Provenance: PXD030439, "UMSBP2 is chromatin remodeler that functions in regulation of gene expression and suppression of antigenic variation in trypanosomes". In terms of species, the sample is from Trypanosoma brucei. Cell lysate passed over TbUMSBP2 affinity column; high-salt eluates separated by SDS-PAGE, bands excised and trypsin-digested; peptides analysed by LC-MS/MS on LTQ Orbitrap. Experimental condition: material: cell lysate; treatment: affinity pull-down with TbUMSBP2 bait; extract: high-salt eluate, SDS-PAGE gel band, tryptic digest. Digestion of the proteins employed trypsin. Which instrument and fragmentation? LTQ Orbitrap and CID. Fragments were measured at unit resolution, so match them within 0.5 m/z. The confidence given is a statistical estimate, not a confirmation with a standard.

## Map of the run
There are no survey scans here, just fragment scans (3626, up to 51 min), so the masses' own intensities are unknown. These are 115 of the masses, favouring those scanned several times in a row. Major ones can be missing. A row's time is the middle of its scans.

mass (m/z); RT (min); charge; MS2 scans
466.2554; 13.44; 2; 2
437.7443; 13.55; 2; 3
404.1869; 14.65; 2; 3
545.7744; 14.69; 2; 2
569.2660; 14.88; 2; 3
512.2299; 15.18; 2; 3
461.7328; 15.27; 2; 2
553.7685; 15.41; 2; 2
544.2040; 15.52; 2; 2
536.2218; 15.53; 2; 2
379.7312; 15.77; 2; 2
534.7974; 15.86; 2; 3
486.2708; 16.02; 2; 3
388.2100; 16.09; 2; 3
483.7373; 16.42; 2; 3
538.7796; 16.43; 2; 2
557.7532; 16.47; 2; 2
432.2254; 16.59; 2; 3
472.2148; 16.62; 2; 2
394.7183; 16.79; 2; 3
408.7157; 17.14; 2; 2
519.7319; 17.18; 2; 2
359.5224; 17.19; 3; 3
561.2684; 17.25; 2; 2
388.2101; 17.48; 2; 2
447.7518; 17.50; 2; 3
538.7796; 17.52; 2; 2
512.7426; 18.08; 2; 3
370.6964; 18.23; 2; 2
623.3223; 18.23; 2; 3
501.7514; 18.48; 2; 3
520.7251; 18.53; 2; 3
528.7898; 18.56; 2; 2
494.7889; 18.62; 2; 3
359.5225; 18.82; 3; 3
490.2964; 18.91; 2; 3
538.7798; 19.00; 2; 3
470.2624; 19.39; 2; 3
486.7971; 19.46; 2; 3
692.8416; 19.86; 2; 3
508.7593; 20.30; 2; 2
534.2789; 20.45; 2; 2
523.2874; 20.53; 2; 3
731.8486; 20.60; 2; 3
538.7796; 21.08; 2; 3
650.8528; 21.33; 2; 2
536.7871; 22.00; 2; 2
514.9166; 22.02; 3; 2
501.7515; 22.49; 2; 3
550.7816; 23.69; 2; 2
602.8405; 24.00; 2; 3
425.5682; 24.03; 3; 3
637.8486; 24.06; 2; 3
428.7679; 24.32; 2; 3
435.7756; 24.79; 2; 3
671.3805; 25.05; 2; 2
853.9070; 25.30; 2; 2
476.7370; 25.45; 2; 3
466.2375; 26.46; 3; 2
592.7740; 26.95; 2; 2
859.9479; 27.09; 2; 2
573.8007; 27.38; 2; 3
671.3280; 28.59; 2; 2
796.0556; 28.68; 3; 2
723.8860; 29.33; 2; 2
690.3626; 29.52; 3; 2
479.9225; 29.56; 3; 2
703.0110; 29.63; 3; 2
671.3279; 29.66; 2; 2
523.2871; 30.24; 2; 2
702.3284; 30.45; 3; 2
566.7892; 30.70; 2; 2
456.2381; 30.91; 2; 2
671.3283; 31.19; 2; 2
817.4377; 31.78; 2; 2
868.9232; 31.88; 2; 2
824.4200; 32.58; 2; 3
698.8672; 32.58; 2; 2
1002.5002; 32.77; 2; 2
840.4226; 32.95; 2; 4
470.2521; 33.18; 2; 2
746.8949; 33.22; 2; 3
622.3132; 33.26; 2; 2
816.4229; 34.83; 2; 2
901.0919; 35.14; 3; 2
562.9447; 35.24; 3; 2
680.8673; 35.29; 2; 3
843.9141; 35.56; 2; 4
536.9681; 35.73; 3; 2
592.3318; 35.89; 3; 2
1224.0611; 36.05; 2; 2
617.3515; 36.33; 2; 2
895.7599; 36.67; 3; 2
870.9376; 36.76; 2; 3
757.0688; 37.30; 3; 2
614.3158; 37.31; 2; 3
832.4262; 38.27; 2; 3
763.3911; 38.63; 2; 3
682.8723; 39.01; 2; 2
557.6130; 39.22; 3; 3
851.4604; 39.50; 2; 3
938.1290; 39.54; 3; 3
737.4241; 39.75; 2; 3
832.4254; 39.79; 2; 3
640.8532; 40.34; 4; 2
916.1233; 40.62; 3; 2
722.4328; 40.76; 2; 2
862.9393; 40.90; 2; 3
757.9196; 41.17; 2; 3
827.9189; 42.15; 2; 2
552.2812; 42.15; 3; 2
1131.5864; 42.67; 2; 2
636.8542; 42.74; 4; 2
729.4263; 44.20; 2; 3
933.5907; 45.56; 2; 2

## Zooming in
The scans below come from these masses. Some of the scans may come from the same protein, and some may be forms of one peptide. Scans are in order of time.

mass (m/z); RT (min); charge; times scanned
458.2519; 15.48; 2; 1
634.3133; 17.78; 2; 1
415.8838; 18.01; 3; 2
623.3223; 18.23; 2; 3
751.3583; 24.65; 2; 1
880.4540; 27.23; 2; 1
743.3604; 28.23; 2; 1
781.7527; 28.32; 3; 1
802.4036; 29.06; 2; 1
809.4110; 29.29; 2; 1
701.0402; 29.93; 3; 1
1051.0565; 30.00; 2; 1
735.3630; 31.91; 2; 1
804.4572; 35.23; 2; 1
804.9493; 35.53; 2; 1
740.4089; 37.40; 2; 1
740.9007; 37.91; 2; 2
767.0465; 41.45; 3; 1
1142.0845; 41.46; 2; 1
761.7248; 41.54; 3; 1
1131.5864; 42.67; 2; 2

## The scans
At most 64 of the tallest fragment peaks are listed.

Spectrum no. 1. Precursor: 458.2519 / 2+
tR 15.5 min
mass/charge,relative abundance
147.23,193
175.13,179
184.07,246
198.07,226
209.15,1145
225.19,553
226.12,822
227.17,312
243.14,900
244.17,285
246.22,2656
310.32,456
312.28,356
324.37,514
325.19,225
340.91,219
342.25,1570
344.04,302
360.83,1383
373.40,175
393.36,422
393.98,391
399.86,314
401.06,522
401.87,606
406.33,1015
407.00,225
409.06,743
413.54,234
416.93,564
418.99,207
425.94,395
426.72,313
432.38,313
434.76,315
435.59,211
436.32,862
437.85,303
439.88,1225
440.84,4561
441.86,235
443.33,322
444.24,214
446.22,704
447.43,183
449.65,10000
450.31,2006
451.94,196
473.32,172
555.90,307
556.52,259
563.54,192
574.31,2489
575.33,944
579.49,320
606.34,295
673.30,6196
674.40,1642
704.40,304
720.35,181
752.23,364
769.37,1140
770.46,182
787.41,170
Peptide call: NKVTYYK
Match probability: 0.99
Source protein: Dihydrolipoyl dehydrogenase (Q04933)
Ions assigned: 225.19 -> b2-H2O; 226.12 -> b2-NH3; 243.14 -> b2; 310.32 -> y2; 342.25 -> b3; 443.33 -> b4; 449.65 -> parent-H2O++; 473.32 -> y3; 574.31 -> y4; 575.33 -> y4 iso1; 606.34 -> b5; 673.30 -> y5; 674.40 -> y5 iso1; 769.37 -> b6; 770.46 -> b6 iso1

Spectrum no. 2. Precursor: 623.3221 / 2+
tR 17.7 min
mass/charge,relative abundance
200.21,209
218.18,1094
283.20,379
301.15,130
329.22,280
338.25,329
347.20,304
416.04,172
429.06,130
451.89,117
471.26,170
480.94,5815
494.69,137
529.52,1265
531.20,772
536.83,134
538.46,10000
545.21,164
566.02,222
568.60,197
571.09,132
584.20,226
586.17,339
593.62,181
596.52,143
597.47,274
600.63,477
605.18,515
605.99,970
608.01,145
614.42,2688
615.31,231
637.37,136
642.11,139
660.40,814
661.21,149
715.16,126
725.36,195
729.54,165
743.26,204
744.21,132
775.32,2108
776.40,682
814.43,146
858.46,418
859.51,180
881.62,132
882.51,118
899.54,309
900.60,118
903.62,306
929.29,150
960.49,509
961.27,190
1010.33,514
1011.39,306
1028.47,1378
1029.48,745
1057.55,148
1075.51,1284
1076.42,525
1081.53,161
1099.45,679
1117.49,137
Peptide call: GIDGKDEAIEAK
Match probability: 0.99
Source protein: Dihydrolipoyl dehydrogenase (Q04933)
Ions assigned: 200.21 -> y2-H2O; 218.18 -> y2; 329.22 -> y3-H2O; 347.20 -> y3; 480.94 -> y9++; 529.52 -> y10-H2O++; 531.20 -> y5; 538.46 -> y10++; 586.17 -> b6; 614.42 -> parent-H2O++; 660.40 -> y6; 661.21 -> y6 iso1; 775.32 -> y7; 776.40 -> y7 iso1; 899.54 -> b9; 900.60 -> b9 iso1; 903.62 -> y8; 960.49 -> y9; 1010.33 -> b10-H2O; 1028.47 -> b10; 1029.48 -> b10 iso1; 1075.51 -> y10; 1076.42 -> y10 iso1; 1099.45 -> b11

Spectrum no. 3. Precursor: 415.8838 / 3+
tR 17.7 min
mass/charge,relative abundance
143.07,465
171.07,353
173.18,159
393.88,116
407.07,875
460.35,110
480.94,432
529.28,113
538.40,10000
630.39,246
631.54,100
Peptide call: GIDGKDEAIEAK
Match probability: 0.90
Source protein: Dihydrolipoyl dehydrogenase (Q04933)
Ions assigned: 143.07 -> a2; 171.07 -> b2; 460.35 -> y4; 480.94 -> y9++; 538.40 -> y10++

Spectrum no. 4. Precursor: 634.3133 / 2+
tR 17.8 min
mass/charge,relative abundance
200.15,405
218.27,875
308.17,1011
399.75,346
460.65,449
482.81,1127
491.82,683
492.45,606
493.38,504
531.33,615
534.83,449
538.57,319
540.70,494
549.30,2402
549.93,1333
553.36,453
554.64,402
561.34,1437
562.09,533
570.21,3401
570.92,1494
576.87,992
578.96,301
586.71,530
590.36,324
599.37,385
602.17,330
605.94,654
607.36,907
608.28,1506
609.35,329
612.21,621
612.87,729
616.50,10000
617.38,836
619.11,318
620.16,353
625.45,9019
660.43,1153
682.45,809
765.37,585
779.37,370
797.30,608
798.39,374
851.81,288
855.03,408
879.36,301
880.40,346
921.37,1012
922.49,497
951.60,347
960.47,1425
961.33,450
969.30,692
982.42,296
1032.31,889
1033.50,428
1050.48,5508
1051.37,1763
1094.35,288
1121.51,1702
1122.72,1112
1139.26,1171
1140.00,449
Against scan 2, the neutral mass is about 21.98 Da heavier. Shared peaks include scan 2's y2, y5, y6 and y9. Shifted by that mass, divided by the ion's charge: scan 2's b6 to 608.28, b9 to 921.37, b10 to 1050.48, b11 to 1121.51, y10++ to 549.30.
Peptide call: GIDGKDEAIEAK + a sodium ion in place of a proton (+21.982 Da) (site open)
Match probability: 0.90
Source protein: Dihydrolipoyl dehydrogenase (Q04933)
Ions assigned: 200.15 -> y2-H2O; 218.27 -> y2; 308.17 -> b3; 531.33 -> y5; 549.30 -> y10++; 561.34 -> b11++; 590.36 -> b6-H2O; 605.94 -> y11++; 608.28 -> b6; 609.35 -> b6 iso1; 625.45 -> parent-H2O++; 660.43 -> y6; 921.37 -> b9; 922.49 -> b9 iso1; 960.47 -> y9; 961.33 -> y9 iso1; 1050.48 -> b10; 1051.37 -> b10 iso1; 1121.51 -> b11

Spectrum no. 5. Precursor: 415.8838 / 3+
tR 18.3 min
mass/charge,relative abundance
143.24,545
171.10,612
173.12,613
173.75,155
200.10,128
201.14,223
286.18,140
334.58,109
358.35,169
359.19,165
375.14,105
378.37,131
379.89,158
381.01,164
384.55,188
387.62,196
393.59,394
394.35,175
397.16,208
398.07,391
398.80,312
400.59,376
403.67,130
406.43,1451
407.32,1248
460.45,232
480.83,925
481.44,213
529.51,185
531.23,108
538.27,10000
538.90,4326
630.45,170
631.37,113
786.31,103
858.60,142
Same precursor as scan 3. Recurring here: scan 3's b2, y4, y9++ and y10++.
Peptide call: GIDGKDEAIEAK
Match probability: 0.90
Source protein: Dihydrolipoyl dehydrogenase (Q04933)
Ions assigned: 143.24 -> a2; 171.10 -> b2; 201.14 -> y2-NH3; 393.59 -> b8++; 397.16 -> y11+++; 460.45 -> y4; 480.83 -> y9++; 538.27 -> y10++

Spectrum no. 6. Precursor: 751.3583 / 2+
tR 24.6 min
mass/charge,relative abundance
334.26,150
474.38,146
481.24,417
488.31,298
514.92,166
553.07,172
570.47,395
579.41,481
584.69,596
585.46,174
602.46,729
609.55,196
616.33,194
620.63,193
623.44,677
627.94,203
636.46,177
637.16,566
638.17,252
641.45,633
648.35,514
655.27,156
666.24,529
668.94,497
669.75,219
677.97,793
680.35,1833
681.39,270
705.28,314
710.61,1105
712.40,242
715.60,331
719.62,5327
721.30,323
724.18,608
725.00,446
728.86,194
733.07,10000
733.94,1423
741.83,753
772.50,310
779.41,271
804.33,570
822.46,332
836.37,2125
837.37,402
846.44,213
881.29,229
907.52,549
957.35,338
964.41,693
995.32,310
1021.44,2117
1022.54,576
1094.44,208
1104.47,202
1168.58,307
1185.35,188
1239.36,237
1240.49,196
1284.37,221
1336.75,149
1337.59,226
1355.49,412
Peptide call: YGLM(+15.99)GGAGVTM(+15.99)DVAK
Match probability: 0.99
Source protein: Dihydrolipoyl dehydrogenase (Q04933)
Ions assigned: 481.24 -> b4; 579.41 -> y5; 641.45 -> y13++; 648.35 -> b7-H2O; 666.24 -> b7; 680.35 -> y6; 681.39 -> y6 iso1; 705.28 -> b8-H2O; 779.41 -> y7; 804.33 -> b9-H2O; 822.46 -> b9; 836.37 -> y8; 837.37 -> y8 iso1; 907.52 -> y9; 964.41 -> y10; 1021.44 -> y11; 1022.54 -> y11 iso1; 1168.58 -> y12; 1337.59 -> b14-H2O; 1355.49 -> b14

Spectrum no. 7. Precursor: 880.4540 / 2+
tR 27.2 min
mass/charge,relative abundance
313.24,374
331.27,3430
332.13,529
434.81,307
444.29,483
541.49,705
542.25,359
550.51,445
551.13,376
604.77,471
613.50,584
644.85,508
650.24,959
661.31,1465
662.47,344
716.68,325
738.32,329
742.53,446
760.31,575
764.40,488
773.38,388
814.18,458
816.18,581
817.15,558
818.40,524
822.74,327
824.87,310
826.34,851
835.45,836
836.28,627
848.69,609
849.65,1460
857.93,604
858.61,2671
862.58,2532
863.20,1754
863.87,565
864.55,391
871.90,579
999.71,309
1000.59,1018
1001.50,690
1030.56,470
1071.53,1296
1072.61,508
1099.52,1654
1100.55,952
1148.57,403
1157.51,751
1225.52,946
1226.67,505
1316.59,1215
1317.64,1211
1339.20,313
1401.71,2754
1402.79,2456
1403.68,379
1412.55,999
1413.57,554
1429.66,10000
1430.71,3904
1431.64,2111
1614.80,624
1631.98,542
Peptide call: RGALGGTC(+57.02)LNVGC(+57.02)IPSK
Match probability: 0.99
Source protein: Dihydrolipoyl dehydrogenase (Q04933)
Ions assigned: 313.24 -> y3-H2O; 331.27 -> y3; 444.29 -> y4; 661.31 -> y6; 662.47 -> y6 iso1; 738.32 -> y14++; 760.31 -> y7; 773.38 -> b8; 1000.59 -> b10; 1001.50 -> b10 iso1; 1071.53 -> a11; 1099.52 -> b11; 1100.55 -> b11 iso1; 1316.59 -> b13; 1317.64 -> b13 iso1; 1401.71 -> a14; 1412.55 -> b14-NH3; 1413.57 -> b14-NH3 iso1; 1429.66 -> b14; 1430.71 -> b14 iso1

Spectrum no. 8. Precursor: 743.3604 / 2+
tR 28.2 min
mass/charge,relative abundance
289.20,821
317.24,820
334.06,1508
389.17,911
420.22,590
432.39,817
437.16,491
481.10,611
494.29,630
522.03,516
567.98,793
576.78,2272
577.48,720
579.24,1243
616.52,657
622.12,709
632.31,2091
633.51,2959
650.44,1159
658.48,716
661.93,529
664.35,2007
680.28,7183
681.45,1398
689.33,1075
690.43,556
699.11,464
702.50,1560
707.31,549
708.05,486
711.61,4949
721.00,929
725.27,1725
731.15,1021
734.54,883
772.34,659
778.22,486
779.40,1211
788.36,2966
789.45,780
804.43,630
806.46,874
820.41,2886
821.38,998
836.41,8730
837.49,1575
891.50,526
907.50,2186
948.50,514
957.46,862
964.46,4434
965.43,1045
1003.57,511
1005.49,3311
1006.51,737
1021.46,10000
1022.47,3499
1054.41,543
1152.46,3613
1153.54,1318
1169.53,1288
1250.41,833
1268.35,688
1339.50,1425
Against scan 6, the neutral mass is about 16.00 Da lighter. The peaks in common include scan 6's y6, y7, y8, y10 and y11. Moved by the same mass, divided by the ion's charge: scan 6's b9 to 806.46, b14 to 1339.50, y12 to 1152.46, y13++ to 633.51.
Peptide call: YGLMGGAGVTM(+15.99)DVAK
Match probability: 0.99
Source protein: Dihydrolipoyl dehydrogenase (Q04933)
Ions assigned: 317.24 -> y3; 334.06 -> b3; 432.39 -> y4; 437.16 -> a4; 494.29 -> a5; 576.78 -> y12++; 579.24 -> y5 or b6; 632.31 -> b7-H2O; 633.51 -> y13++; 661.93 -> y14++; 680.28 -> y6; 681.45 -> y6 iso1; 689.33 -> b8-H2O; 690.43 -> b8-H2O iso1; 707.31 -> b8; 734.54 -> parent-H2O++; 779.40 -> y7; 788.36 -> b9-H2O; 789.45 -> b9-H2O iso1; 806.46 -> b9; 836.41 -> y8; 837.49 -> y8 iso1; 907.50 -> y9 or b10; 964.46 -> y10; 965.43 -> y10 iso1; 1003.57 -> y11-H2O; 1021.46 -> y11; 1022.47 -> y11 iso1; 1054.41 -> b11; 1152.46 -> y12; 1153.54 -> y12 iso1; 1169.53 -> b12; 1339.50 -> b14

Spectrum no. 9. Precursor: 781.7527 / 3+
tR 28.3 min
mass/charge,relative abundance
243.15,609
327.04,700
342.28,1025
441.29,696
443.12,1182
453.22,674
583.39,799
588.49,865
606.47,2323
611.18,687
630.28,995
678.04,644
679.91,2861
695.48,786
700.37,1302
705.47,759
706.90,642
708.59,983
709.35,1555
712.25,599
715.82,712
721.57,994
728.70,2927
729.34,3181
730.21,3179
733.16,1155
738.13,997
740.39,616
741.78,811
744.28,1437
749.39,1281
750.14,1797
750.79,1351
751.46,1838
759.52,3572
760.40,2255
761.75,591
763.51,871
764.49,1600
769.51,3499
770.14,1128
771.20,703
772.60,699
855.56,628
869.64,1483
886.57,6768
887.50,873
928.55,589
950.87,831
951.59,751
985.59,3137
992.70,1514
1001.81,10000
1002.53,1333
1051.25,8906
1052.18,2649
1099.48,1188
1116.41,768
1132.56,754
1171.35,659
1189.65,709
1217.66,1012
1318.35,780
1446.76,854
Against scan 1, the neutral mass is about 1427.75 Da heavier. The peaks in common include scan 1's b2, b3 and b6.
Peptide call: NKVTYYKGEAGFVTPNTLNVK
Match probability: 0.99
Source protein: Dihydrolipoyl dehydrogenase (Q04933)
Ions assigned: 243.15 -> b2; 342.28 -> b3; 588.49 -> b5-H2O; 606.47 -> b5 or b11++; 679.91 -> b12++; 695.48 -> y13++; 700.37 -> b19+++; 729.34 -> b13++; 733.16 -> b20+++; 751.46 -> b6-H2O; 769.51 -> b6; 886.57 -> y8; 887.50 -> y8 iso1; 950.87 -> y17++; 985.59 -> y9; 992.70 -> b18++ or y18-H2O++; 1001.81 -> y18++; 1051.25 -> y19++; 1099.48 -> b20++; 1132.56 -> y10; 1189.65 -> y11; 1446.76 -> y14

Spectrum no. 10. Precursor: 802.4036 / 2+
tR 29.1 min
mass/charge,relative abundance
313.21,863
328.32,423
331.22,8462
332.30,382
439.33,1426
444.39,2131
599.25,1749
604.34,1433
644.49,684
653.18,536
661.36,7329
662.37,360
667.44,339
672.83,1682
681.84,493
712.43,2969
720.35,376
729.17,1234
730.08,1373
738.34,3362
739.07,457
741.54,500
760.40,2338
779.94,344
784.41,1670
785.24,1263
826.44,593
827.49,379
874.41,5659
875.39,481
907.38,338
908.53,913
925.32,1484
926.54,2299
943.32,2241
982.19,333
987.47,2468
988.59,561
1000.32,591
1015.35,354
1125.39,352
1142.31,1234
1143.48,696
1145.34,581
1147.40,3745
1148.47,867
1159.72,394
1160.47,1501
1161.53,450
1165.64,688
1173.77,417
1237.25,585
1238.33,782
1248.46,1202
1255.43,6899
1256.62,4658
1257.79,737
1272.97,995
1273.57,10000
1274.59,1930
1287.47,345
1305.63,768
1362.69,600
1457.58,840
Against scan 7, this peptide measures about 156.10 Da lighter. Shared peaks include scan 7's y3, y4, y6, y7 and y14++. Moved by the same mass: scan 7's b11 to 943.32 (b10 here), b13 to 1160.47 (b12 here), b14 to 1273.57 (b13 here).
Peptide call: GALGGTC(+57.02)LNVGC(+57.02)IPSK
Match probability: 0.99
Source protein: Dihydrolipoyl dehydrogenase (Q04933)
Ions assigned: 313.21 -> y3-H2O; 328.32 -> a5; 331.22 -> y3; 439.33 -> b6-H2O; 444.39 -> y4; 599.25 -> b7-H2O; 604.34 -> y5; 661.36 -> y6; 662.37 -> y6 iso1; 672.83 -> y13-H2O++; 681.84 -> y13++; 712.43 -> b8-H2O; 738.34 -> y14++; 760.40 -> y7; 826.44 -> b9-H2O; 874.41 -> y8; 875.39 -> y8 iso1; 925.32 -> b10-H2O; 926.54 -> b10-NH3; 943.32 -> b10; 987.47 -> y9; 988.59 -> y9 iso1; 1000.32 -> b11; 1142.31 -> b12-H2O; 1147.40 -> y10; 1148.47 -> y10 iso1; 1160.47 -> b12; 1161.53 -> b12 iso1; 1248.46 -> y11; 1255.43 -> b13-H2O; 1256.62 -> b13-H2O iso1; 1273.57 -> b13; 1274.59 -> b13 iso1; 1287.47 -> y12-H2O; 1305.63 -> y12; 1362.69 -> y13; 1457.58 -> b15

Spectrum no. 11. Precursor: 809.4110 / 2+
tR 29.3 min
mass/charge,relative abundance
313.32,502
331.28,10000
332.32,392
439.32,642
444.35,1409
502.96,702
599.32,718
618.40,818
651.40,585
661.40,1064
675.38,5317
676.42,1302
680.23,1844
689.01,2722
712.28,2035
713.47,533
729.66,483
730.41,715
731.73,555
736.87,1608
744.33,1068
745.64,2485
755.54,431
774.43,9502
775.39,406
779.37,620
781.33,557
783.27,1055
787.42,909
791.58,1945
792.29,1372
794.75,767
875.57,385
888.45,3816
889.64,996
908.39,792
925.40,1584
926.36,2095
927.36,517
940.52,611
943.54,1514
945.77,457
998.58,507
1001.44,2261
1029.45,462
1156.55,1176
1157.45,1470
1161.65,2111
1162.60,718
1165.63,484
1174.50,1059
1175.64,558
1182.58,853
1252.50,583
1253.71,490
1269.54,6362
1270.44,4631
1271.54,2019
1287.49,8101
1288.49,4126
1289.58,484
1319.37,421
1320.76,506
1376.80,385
Against scan 10, this peptide measures about 14.01 Da heavier. Shared peaks include that scan's b10, y3 and y4. Shifted by that mass: that scan's b12 to 1174.50, b13 to 1287.49, y5 to 618.40, y6 to 675.38, y7 to 774.43.
Peptide call: GALGGTC(+57.02)LNVGC(+71.04)IPSK
Match probability: 0.90
Source protein: Dihydrolipoyl dehydrogenase (Q04933)
Ions assigned: 313.32 -> y3-H2O; 331.28 -> y3; 439.32 -> b6-H2O; 444.35 -> y4; 599.32 -> b7-H2O; 618.40 -> y5; 675.38 -> y6; 676.42 -> y6 iso1; 689.01 -> y13++; 712.28 -> b8-H2O; 713.47 -> b8-H2O iso1; 730.41 -> b8; 745.64 -> y14++; 774.43 -> y7; 775.39 -> y7 iso1; 888.45 -> y8; 889.64 -> y8 iso1; 925.40 -> b10-H2O; 943.54 -> b10; 1001.44 -> y9; 1156.55 -> b12-H2O; 1157.45 -> b12-NH3; 1161.65 -> y10; 1162.60 -> y10 iso1; 1174.50 -> b12; 1175.64 -> b12 iso1; 1269.54 -> b13-H2O; 1270.44 -> b13-H2O iso1; 1287.49 -> b13; 1288.49 -> b13 iso1; 1376.80 -> y13

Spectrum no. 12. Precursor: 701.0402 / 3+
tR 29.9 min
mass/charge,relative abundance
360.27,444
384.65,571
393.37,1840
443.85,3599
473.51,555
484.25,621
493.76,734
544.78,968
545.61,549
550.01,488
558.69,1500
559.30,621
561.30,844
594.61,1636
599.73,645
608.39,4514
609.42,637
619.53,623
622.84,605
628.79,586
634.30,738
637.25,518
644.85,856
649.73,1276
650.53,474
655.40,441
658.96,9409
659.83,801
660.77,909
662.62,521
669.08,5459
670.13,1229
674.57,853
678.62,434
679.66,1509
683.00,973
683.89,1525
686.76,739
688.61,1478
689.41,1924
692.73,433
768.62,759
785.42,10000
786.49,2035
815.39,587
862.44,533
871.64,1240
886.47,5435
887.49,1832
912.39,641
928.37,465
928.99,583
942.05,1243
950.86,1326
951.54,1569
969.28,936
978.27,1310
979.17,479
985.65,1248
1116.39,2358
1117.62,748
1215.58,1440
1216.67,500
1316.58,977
Against scan 9, this peptide measures about 242.14 Da lighter. Recurring here: that scan's y8, y9 and y17++. Shifted by that mass, divided by the ion's charge: scan 9's b12++ to 558.69 (b10++ here), b13++ to 608.39 (b11++ here), b20++ to 978.27 (b18++ here).
Peptide call: VTYYKGEAGFVTPNTLNVK
Match probability: 0.99
Source protein: Dihydrolipoyl dehydrogenase (Q04933)
Ions assigned: 360.27 -> y3; 393.37 -> y7++; 443.85 -> y8++; 558.69 -> b10++; 608.39 -> b11++; 637.25 -> b5-H2O; 649.73 -> b12-H2O++; 655.40 -> b5; 658.96 -> b12++; 688.61 -> y6; 785.42 -> y7; 786.49 -> y7 iso1; 862.44 -> b16-H2O++; 871.64 -> b16++; 886.47 -> y8; 887.49 -> y8 iso1; 912.39 -> b8; 928.37 -> b17++; 942.05 -> y17-H2O++; 950.86 -> y17++; 969.28 -> b9 or b18-H2O++; 978.27 -> b18++; 985.65 -> y9; 1116.39 -> b10; 1215.58 -> b11; 1216.67 -> b11 iso1; 1316.58 -> b12

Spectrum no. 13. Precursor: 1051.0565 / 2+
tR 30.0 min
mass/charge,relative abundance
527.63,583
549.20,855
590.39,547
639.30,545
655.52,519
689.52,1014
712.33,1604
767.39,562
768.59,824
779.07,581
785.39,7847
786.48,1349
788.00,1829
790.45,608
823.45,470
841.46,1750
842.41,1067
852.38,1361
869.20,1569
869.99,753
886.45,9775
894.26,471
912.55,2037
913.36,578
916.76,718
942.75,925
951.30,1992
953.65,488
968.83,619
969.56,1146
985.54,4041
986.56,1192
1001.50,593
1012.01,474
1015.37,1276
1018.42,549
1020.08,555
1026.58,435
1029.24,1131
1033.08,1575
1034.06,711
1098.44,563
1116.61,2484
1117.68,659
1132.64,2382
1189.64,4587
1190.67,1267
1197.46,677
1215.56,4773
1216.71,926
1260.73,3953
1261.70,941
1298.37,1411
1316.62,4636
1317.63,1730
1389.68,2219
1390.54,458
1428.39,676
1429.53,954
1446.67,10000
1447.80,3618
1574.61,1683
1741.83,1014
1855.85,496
Same neutral mass as scan 12, at another charge and at about the same time. The peaks in common include scan 12's b8, b10, b11, b12, y7, y8 and y9.
Peptide call: VTYYKGEAGFVTPNTLNVK
Match probability: 0.99
Source protein: Dihydrolipoyl dehydrogenase (Q04933)
Ions assigned: 712.33 -> b6; 767.39 -> y7-H2O; 779.07 -> y15-H2O++; 785.39 -> y7; 786.48 -> y7 iso1; 788.00 -> y15++; 823.45 -> b7-H2O; 841.46 -> b7; 842.41 -> b7 iso1; 886.45 -> y8; 894.26 -> b8-H2O; 912.55 -> b8; 913.36 -> b8 iso1; 951.30 -> y17++ or b9-H2O; 985.54 -> y9; 986.56 -> y9 iso1; 1001.50 -> y18++; 1098.44 -> b10-H2O; 1116.61 -> b10; 1117.68 -> b10 iso1; 1132.64 -> y10; 1189.64 -> y11; 1190.67 -> y11 iso1; 1197.46 -> b11-H2O; 1215.56 -> b11; 1216.71 -> b11 iso1; 1260.73 -> y12; 1261.70 -> y12 iso1; 1316.62 -> b12; 1317.63 -> b12 iso1; 1389.68 -> y13; 1390.54 -> y13 iso1; 1446.67 -> y14; 1447.80 -> y14 iso1; 1741.83 -> b16; 1855.85 -> b17

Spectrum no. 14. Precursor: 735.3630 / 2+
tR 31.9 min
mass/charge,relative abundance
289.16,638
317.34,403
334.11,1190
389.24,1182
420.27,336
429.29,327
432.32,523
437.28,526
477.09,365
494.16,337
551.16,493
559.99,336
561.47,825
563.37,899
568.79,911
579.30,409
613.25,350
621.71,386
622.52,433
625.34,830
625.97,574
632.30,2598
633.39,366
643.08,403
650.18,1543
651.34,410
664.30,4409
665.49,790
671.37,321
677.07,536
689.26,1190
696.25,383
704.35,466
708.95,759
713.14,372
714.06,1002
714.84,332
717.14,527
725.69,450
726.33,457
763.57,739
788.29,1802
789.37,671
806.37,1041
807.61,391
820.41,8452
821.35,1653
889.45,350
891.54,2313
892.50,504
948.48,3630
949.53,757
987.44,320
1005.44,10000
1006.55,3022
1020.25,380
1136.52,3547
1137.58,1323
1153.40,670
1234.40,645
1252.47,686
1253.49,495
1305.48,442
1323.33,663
Relative to scan 8, this peptide measures about 15.99 Da lighter. Recurring here: that scan's b3, b9, y3 and y4. Moved by the same mass: scan 8's b12 to 1153.40, y6 to 664.30, y8 to 820.41, y10 to 948.48, y11 to 1005.44.
Peptide call: YGLMGGAGVTMDVAK
Match probability: 0.99
Source protein: Dihydrolipoyl dehydrogenase (Q04933)
Ions assigned: 317.34 -> y3; 334.11 -> b3; 432.32 -> y4; 551.16 -> a6; 563.37 -> y5; 568.79 -> y12++; 579.30 -> b6; 625.34 -> y13++; 632.30 -> b7-H2O; 633.39 -> b7-H2O iso1; 650.18 -> b7; 651.34 -> b7 iso1; 664.30 -> y6; 665.49 -> y6 iso1; 689.26 -> b8-H2O; 726.33 -> parent-H2O++; 788.29 -> b9-H2O; 789.37 -> b9-H2O iso1; 806.37 -> b9; 820.41 -> y8; 821.35 -> y8 iso1; 889.45 -> b10-H2O; 891.54 -> y9; 892.50 -> y9 iso1; 948.48 -> y10; 949.53 -> y10 iso1; 987.44 -> y11-H2O; 1005.44 -> y11; 1006.55 -> y11 iso1; 1136.52 -> y12; 1137.58 -> y12 iso1; 1153.40 -> b12; 1252.47 -> b13; 1253.49 -> b13 iso1; 1305.48 -> b14-H2O

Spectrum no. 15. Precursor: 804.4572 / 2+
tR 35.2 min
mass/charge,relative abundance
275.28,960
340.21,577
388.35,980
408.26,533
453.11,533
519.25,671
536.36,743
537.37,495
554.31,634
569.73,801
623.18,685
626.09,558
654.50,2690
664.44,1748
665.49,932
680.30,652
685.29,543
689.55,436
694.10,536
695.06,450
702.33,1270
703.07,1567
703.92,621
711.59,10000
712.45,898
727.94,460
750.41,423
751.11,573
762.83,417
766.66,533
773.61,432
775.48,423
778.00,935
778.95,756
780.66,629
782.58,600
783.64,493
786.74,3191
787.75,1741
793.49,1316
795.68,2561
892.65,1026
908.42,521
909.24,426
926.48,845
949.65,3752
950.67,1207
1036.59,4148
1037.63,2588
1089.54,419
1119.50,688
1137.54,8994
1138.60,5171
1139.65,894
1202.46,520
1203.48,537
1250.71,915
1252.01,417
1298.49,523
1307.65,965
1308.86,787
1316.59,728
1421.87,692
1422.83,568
Peptide call: SVNGLTSGVEYLLKK
Match probability: 0.99
Source protein: Dihydrolipoyl dehydrogenase (Q04933)
Ions assigned: 275.28 -> y2; 340.21 -> b4-H2O; 388.35 -> y3; 453.11 -> b5-H2O; 554.31 -> b6-H2O; 569.73 -> y10++; 626.09 -> y11++; 654.50 -> y12++; 664.44 -> y5; 665.49 -> y5 iso1; 702.33 -> y13-H2O++; 711.59 -> y13++; 775.48 -> y6-H2O; 793.49 -> y6; 795.68 -> parent-H2O++; 892.65 -> y7; 926.48 -> b10-H2O; 949.65 -> y8; 950.67 -> y8 iso1; 1036.59 -> y9; 1037.63 -> y9 iso1; 1089.54 -> b11-H2O; 1119.50 -> y10-H2O; 1137.54 -> y10; 1138.60 -> y10 iso1; 1202.46 -> b12-H2O; 1203.48 -> b12-NH3; 1250.71 -> y11; 1307.65 -> y12; 1316.59 -> b13-NH3; 1421.87 -> y13; 1422.83 -> y13 iso1

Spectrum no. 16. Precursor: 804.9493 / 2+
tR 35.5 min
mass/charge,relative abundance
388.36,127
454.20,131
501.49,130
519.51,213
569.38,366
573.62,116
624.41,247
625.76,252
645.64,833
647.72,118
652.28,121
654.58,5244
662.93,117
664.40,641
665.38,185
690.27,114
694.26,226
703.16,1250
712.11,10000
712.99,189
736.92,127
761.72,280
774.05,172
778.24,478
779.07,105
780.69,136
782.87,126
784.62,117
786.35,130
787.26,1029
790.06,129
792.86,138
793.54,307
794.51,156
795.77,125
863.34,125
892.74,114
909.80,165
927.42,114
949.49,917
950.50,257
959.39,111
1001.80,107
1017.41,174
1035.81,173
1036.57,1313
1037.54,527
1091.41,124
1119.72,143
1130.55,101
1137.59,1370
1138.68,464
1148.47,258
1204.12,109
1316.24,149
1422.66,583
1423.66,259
Compared with scan 15, the neutral mass is about 0.98 Da heavier. The peaks in common include that scan's y5, y6, y8, y9, y10, y10++, y11++ and y12++.
Peptide call: SVN(+0.98)GLTSGVEYLLKK
Match probability: 0.98
Source protein: Dihydrolipoyl dehydrogenase (Q04933)
Ions assigned: 569.38 -> y10++; 625.76 -> y11++; 645.64 -> y12-H2O++; 654.58 -> y12++; 664.40 -> y5; 665.38 -> y5 iso1; 703.16 -> y13-H2O++; 712.11 -> y13++; 793.54 -> y6; 794.51 -> y6 iso1; 949.49 -> y8; 950.50 -> y8 iso1; 1036.57 -> y9; 1037.54 -> y9 iso1; 1137.59 -> y10; 1138.68 -> y10 iso1; 1422.66 -> y13; 1423.66 -> y13 iso1

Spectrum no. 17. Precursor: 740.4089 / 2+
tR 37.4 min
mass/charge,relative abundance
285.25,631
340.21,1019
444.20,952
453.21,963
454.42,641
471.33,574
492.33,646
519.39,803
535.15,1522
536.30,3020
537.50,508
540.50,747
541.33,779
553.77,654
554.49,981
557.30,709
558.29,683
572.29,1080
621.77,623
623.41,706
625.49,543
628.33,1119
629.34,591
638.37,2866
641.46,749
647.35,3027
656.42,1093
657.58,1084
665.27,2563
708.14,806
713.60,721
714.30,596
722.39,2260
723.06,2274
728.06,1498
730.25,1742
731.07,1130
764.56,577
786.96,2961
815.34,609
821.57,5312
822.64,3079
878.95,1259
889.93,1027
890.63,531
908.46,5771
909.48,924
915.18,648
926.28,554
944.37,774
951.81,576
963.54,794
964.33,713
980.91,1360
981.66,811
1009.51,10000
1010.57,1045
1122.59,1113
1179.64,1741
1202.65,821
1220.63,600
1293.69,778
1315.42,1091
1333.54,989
Compared with scan 15, this peptide measures about 128.10 Da lighter. Shifted by that mass: scan 15's y5 to 536.30 (y4 here), y6 to 665.27 (y5 here), y7 to 764.56 (y6 here), y8 to 821.57 (y7 here), y9 to 908.46 (y8 here).
Peptide call: SVNGLTSGVEYLLK
Match probability: 0.99
Source protein: Dihydrolipoyl dehydrogenase (Q04933)
Ions assigned: 340.21 -> b4-H2O; 453.21 -> b5-H2O; 471.33 -> b5; 536.30 -> y4; 537.50 -> y4 iso1; 572.29 -> b6; 638.37 -> y12-H2O++; 647.35 -> y12++ or y5-H2O; 665.27 -> y5; 764.56 -> y6; 815.34 -> b9; 821.57 -> y7; 822.64 -> y7 iso1; 908.46 -> y8; 909.48 -> y8 iso1; 926.28 -> b10-H2O; 944.37 -> b10; 1009.51 -> y9; 1010.57 -> y9 iso1; 1122.59 -> y10; 1179.64 -> y11; 1202.65 -> b12-H2O; 1220.63 -> b12; 1293.69 -> y12; 1333.54 -> b13

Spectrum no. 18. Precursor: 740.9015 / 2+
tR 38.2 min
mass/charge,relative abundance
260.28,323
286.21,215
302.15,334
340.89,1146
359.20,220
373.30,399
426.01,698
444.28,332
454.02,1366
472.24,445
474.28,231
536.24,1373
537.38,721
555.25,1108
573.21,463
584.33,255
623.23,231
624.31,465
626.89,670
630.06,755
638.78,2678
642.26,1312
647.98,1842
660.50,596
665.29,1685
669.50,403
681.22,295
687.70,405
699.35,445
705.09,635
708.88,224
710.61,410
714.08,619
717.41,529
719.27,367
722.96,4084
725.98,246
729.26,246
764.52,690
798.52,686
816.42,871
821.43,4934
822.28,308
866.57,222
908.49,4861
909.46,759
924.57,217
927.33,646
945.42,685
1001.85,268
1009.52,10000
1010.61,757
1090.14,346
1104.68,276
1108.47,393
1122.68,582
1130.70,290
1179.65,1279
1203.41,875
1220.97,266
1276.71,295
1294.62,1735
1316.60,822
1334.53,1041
Against scan 17, this peptide measures about 0.99 Da heavier. The peaks in common include scan 17's y4, y5, y6, y7, y8, y9, y10 and y11.
Peptide call: SVN(+0.98)GLTSGVEYLLK
Match probability: 0.99
Source protein: Dihydrolipoyl dehydrogenase (Q04933)
Ions assigned: 260.28 -> y2; 302.15 -> b3; 359.20 -> b4; 373.30 -> y3; 444.28 -> a5; 472.24 -> b5; 536.24 -> y4; 555.25 -> b6-H2O; 573.21 -> b6; 638.78 -> y12-H2O++; 642.26 -> b7-H2O; 647.98 -> y12++; 665.29 -> y5; 699.35 -> b8-H2O; 717.41 -> b8; 764.52 -> y6; 816.42 -> b9; 821.43 -> y7; 822.28 -> y7 iso1; 908.49 -> y8; 909.46 -> y8 iso1; 927.33 -> b10-H2O; 945.42 -> b10; 1009.52 -> y9; 1010.61 -> y9 iso1; 1104.68 -> y10-H2O; 1108.47 -> b11; 1122.68 -> y10; 1179.65 -> y11; 1203.41 -> b12-H2O; 1276.71 -> y12-H2O; 1294.62 -> y12; 1316.60 -> b13-H2O; 1334.53 -> b13

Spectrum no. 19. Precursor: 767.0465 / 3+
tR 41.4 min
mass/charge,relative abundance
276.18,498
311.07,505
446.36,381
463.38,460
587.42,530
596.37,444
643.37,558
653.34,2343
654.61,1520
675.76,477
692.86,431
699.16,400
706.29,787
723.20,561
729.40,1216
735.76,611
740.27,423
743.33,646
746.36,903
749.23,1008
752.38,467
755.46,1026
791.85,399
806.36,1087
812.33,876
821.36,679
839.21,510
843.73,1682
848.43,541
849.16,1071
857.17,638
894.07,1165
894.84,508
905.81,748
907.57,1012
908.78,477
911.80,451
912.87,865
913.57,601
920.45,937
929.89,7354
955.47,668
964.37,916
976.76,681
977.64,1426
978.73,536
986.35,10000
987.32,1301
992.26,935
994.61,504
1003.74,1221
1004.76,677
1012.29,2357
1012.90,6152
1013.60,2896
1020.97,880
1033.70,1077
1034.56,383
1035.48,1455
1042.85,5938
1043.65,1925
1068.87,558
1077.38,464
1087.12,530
Peptide call: NTIIATGSEPTALPFLPFDEK with a calcium ion in place of two protons (+37.947 Da); the site is not settled
Match probability: 0.30
Source protein: Dihydrolipoyl dehydrogenase (Q04933), if the peptide is right
Ions assigned: 276.18 -> y2; 596.37 -> b6-H2O; 653.34 -> b7-H2O; 654.61 -> b13++; 843.73 -> y15++; 894.07 -> y16++; 920.45 -> y17-H2O++; 929.89 -> y17++; 986.35 -> y18++; 992.26 -> y8; 1003.74 -> b19-H2O++; 1012.90 -> b19++; 1033.70 -> y19-H2O++; 1042.85 -> y19++

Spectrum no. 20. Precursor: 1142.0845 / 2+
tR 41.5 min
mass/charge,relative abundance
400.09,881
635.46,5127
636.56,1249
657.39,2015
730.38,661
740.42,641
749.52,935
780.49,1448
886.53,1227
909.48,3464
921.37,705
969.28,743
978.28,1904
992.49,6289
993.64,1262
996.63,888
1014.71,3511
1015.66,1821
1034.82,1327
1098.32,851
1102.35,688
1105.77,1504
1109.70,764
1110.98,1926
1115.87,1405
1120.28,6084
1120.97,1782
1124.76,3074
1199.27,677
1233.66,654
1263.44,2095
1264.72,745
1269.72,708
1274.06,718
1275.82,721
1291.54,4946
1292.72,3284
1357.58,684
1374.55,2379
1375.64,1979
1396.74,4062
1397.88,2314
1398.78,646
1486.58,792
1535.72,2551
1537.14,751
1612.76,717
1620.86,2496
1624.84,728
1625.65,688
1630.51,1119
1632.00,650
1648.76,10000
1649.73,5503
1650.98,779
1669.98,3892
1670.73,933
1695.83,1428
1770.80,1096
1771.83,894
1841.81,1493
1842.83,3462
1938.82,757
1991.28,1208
Peptide call: NTIIATGSEPTALPFLPFDEK with a sodium ion in place of a proton (+21.982 Da) (unlocalised)
Match probability: 0.90
Source protein: Dihydrolipoyl dehydrogenase (Q04933)
Ions assigned: 635.46 -> y5; 636.56 -> y5 iso1; 740.42 -> b8-H2O; 909.48 -> b9; 921.37 -> y17++; 978.28 -> y18++; 992.49 -> y8; 993.64 -> y8 iso1; 1034.82 -> y19++; 1105.77 -> y9; 1291.54 -> b13; 1292.72 -> b13 iso1; 1357.58 -> y12-NH3; 1374.55 -> y12; 1375.64 -> y12 iso1; 1535.72 -> b15; 1612.76 -> y14; 1620.86 -> a16; 1632.00 -> b16-NH3; 1648.76 -> b16; 1649.73 -> b16 iso1; 1669.98 -> y15; 1770.80 -> y16; 1771.83 -> y16 iso1; 1841.81 -> y17

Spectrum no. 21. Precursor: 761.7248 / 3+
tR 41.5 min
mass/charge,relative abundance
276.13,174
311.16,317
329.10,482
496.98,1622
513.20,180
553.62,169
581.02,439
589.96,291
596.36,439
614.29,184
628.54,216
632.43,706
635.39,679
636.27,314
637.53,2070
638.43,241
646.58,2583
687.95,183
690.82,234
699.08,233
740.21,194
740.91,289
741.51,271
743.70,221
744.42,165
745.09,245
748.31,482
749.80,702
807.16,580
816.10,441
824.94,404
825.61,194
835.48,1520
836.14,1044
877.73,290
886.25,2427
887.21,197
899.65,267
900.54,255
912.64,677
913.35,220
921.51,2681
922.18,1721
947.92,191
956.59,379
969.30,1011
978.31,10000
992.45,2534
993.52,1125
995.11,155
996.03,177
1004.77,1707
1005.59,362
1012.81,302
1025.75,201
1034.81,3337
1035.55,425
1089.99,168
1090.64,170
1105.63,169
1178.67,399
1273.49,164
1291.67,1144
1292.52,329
The same neutral mass as scan 20, at another charge and at about the same time. Recurring here: scan 20's b13, y5, y8, y17++, y18++ and y19++.
Peptide call: NTIIATGSEPTALPFLPFDEK plus a sodium ion in place of a proton (+21.982 Da), site not determined
Match probability: 0.90
Source protein: Dihydrolipoyl dehydrogenase (Q04933)
Ions assigned: 276.13 -> y2; 311.16 -> b3-H2O; 329.10 -> b3; 496.98 -> y8++; 589.96 -> b12++; 596.36 -> b6-H2O; 614.29 -> b6; 635.39 -> y5; 636.27 -> y5 iso1; 637.53 -> b13-H2O++; 646.58 -> b13++; 748.31 -> y6; 824.94 -> b16++; 835.48 -> y15++; 886.25 -> y16++; 921.51 -> y17++; 969.30 -> y18-H2O++ or y18-NH3++; 978.31 -> y18++; 992.45 -> y8; 993.52 -> y8 iso1; 1004.77 -> b19++; 1034.81 -> y19++; 1178.67 -> b12; 1291.67 -> b13; 1292.52 -> b13 iso1

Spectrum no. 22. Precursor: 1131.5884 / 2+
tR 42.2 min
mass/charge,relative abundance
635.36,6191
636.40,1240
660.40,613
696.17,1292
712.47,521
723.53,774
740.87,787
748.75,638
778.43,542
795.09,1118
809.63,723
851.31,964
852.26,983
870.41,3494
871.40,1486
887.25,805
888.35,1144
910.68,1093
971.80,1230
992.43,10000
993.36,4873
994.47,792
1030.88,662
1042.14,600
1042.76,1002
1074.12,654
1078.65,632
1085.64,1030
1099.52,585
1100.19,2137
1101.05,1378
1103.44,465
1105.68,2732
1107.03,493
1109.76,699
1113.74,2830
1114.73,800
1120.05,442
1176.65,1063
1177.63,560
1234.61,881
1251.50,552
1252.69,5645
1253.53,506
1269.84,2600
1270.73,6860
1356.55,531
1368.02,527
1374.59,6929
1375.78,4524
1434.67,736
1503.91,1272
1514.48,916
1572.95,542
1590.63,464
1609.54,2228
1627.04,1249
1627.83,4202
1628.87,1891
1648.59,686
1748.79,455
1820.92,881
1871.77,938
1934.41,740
Relative to scan 21, the neutral mass is about 20.99 Da lighter. The peaks in common include that scan's y5 and y8. Shifted by that mass, divided by the ion's charge: scan 21's b13 to 1270.73, y17++ to 910.68.
Peptide call: N(+0.98)TIIATGSEPTALPFLPFDEK
Match probability: 0.95
Source protein: Dihydrolipoyl dehydrogenase (Q04933)
Ions assigned: 635.36 -> y5; 636.40 -> y5 iso1; 870.41 -> b9-H2O; 888.35 -> b9; 910.68 -> y17++; 992.43 -> y8; 993.36 -> y8 iso1; 1074.12 -> y20++; 1105.68 -> y9; 1176.65 -> y10; 1177.63 -> y10 iso1; 1252.69 -> b13-H2O; 1270.73 -> b13; 1374.59 -> y12; 1375.78 -> y12 iso1; 1503.91 -> y13; 1572.95 -> y14-H2O; 1590.63 -> y14; 1627.83 -> b16; 1628.87 -> b16 iso1; 1748.79 -> y16; 1871.77 -> b18

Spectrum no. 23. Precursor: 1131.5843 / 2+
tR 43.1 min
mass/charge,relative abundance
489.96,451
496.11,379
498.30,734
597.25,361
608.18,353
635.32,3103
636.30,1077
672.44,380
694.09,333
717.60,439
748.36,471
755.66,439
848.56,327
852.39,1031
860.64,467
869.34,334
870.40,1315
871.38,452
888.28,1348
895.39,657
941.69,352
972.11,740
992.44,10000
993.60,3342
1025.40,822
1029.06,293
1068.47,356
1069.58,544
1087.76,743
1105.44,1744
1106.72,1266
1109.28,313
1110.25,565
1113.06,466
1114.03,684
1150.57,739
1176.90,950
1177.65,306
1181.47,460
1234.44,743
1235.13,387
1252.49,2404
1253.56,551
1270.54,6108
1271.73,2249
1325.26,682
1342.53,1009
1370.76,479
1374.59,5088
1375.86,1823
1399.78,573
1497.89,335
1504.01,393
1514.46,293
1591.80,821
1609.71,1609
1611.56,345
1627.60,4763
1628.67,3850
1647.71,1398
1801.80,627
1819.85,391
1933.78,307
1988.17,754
The same precursor as scan 22. Recurring here: scan 22's b9, b13, b16, y5, y8, y9 and y12.
Peptide call: N(+0.98)TIIATGSEPTALPFLPFDEK
Match probability: 0.90
Source protein: Dihydrolipoyl dehydrogenase (Q04933)
Ions assigned: 496.11 -> b5-H2O; 597.25 -> b6-H2O; 635.32 -> y5; 636.30 -> y5 iso1; 748.36 -> y6; 870.40 -> b9-H2O; 888.28 -> b9; 895.39 -> y7; 992.44 -> y8; 993.60 -> y8 iso1; 1068.47 -> b11-H2O; 1105.44 -> y9; 1252.49 -> b13-H2O; 1270.54 -> b13; 1271.73 -> b13 iso1; 1374.59 -> y12; 1609.71 -> b16-H2O; 1627.60 -> b16; 1628.67 -> b16 iso1; 1647.71 -> y15; 1801.80 -> y17-H2O; 1819.85 -> y17

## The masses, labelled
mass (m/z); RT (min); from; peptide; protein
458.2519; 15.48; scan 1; NKVTYYK; Dihydrolipoyl dehydrogenase (Q04933)
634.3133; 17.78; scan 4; GIDGKDEAIEAK with a sodium ion in place of a proton (+21.982 Da) (unlocalised); Dihydrolipoyl dehydrogenase (Q04933)
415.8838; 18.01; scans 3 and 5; GIDGKDEAIEAK; Dihydrolipoyl dehydrogenase (Q04933)
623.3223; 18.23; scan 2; GIDGKDEAIEAK; Dihydrolipoyl dehydrogenase (Q04933)
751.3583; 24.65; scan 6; YGLM(+15.99)GGAGVTM(+15.99)DVAK; Dihydrolipoyl dehydrogenase (Q04933)
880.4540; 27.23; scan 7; RGALGGTC(+57.02)LNVGC(+57.02)IPSK; Dihydrolipoyl dehydrogenase (Q04933)
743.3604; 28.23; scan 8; YGLMGGAGVTM(+15.99)DVAK; Dihydrolipoyl dehydrogenase (Q04933)
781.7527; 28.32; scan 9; NKVTYYKGEAGFVTPNTLNVK; Dihydrolipoyl dehydrogenase (Q04933)
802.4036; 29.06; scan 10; GALGGTC(+57.02)LNVGC(+57.02)IPSK; Dihydrolipoyl dehydrogenase (Q04933)
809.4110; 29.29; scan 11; GALGGTC(+57.02)LNVGC(+71.04)IPSK; Dihydrolipoyl dehydrogenase (Q04933)
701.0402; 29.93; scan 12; VTYYKGEAGFVTPNTLNVK; Dihydrolipoyl dehydrogenase (Q04933)
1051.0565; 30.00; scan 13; VTYYKGEAGFVTPNTLNVK; Dihydrolipoyl dehydrogenase (Q04933)
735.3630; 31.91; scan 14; YGLMGGAGVTMDVAK; Dihydrolipoyl dehydrogenase (Q04933)
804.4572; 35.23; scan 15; SVNGLTSGVEYLLKK; Dihydrolipoyl dehydrogenase (Q04933)
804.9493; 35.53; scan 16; SVN(+0.98)GLTSGVEYLLKK; Dihydrolipoyl dehydrogenase (Q04933)
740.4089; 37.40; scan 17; SVNGLTSGVEYLLK; Dihydrolipoyl dehydrogenase (Q04933)
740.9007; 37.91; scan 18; SVN(+0.98)GLTSGVEYLLK; Dihydrolipoyl dehydrogenase (Q04933)
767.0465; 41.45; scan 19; NTIIATGSEPTALPFLPFDEK, carrying a calcium ion in place of two protons (+37.947 Da) at an undetermined site (only a guess); Dihydrolipoyl dehydrogenase (Q04933), if the peptide is right
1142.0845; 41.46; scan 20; NTIIATGSEPTALPFLPFDEK and a sodium ion in place of a proton (+21.982 Da), position not fixed by the fragments; Dihydrolipoyl dehydrogenase (Q04933)
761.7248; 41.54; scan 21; NTIIATGSEPTALPFLPFDEK and a sodium ion in place of a proton (+21.982 Da), position not fixed by the fragments; Dihydrolipoyl dehydrogenase (Q04933)
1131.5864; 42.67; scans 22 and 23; N(+0.98)TIIATGSEPTALPFLPFDEK; Dihydrolipoyl dehydrogenase (Q04933)

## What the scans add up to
- Scans 1, 2, 3, 4, 5, 6, 7, 8, 9, 10, 11, 12, 13, 14, 15, 16, 17, 18, 20, 21, 22 and 23: 10 peptides of Dihydrolipoyl dehydrogenase (Q04933). These scans cover residues 43-59, 78-92 and 100-168 of its 479 residues. Scan 19 may belong here too.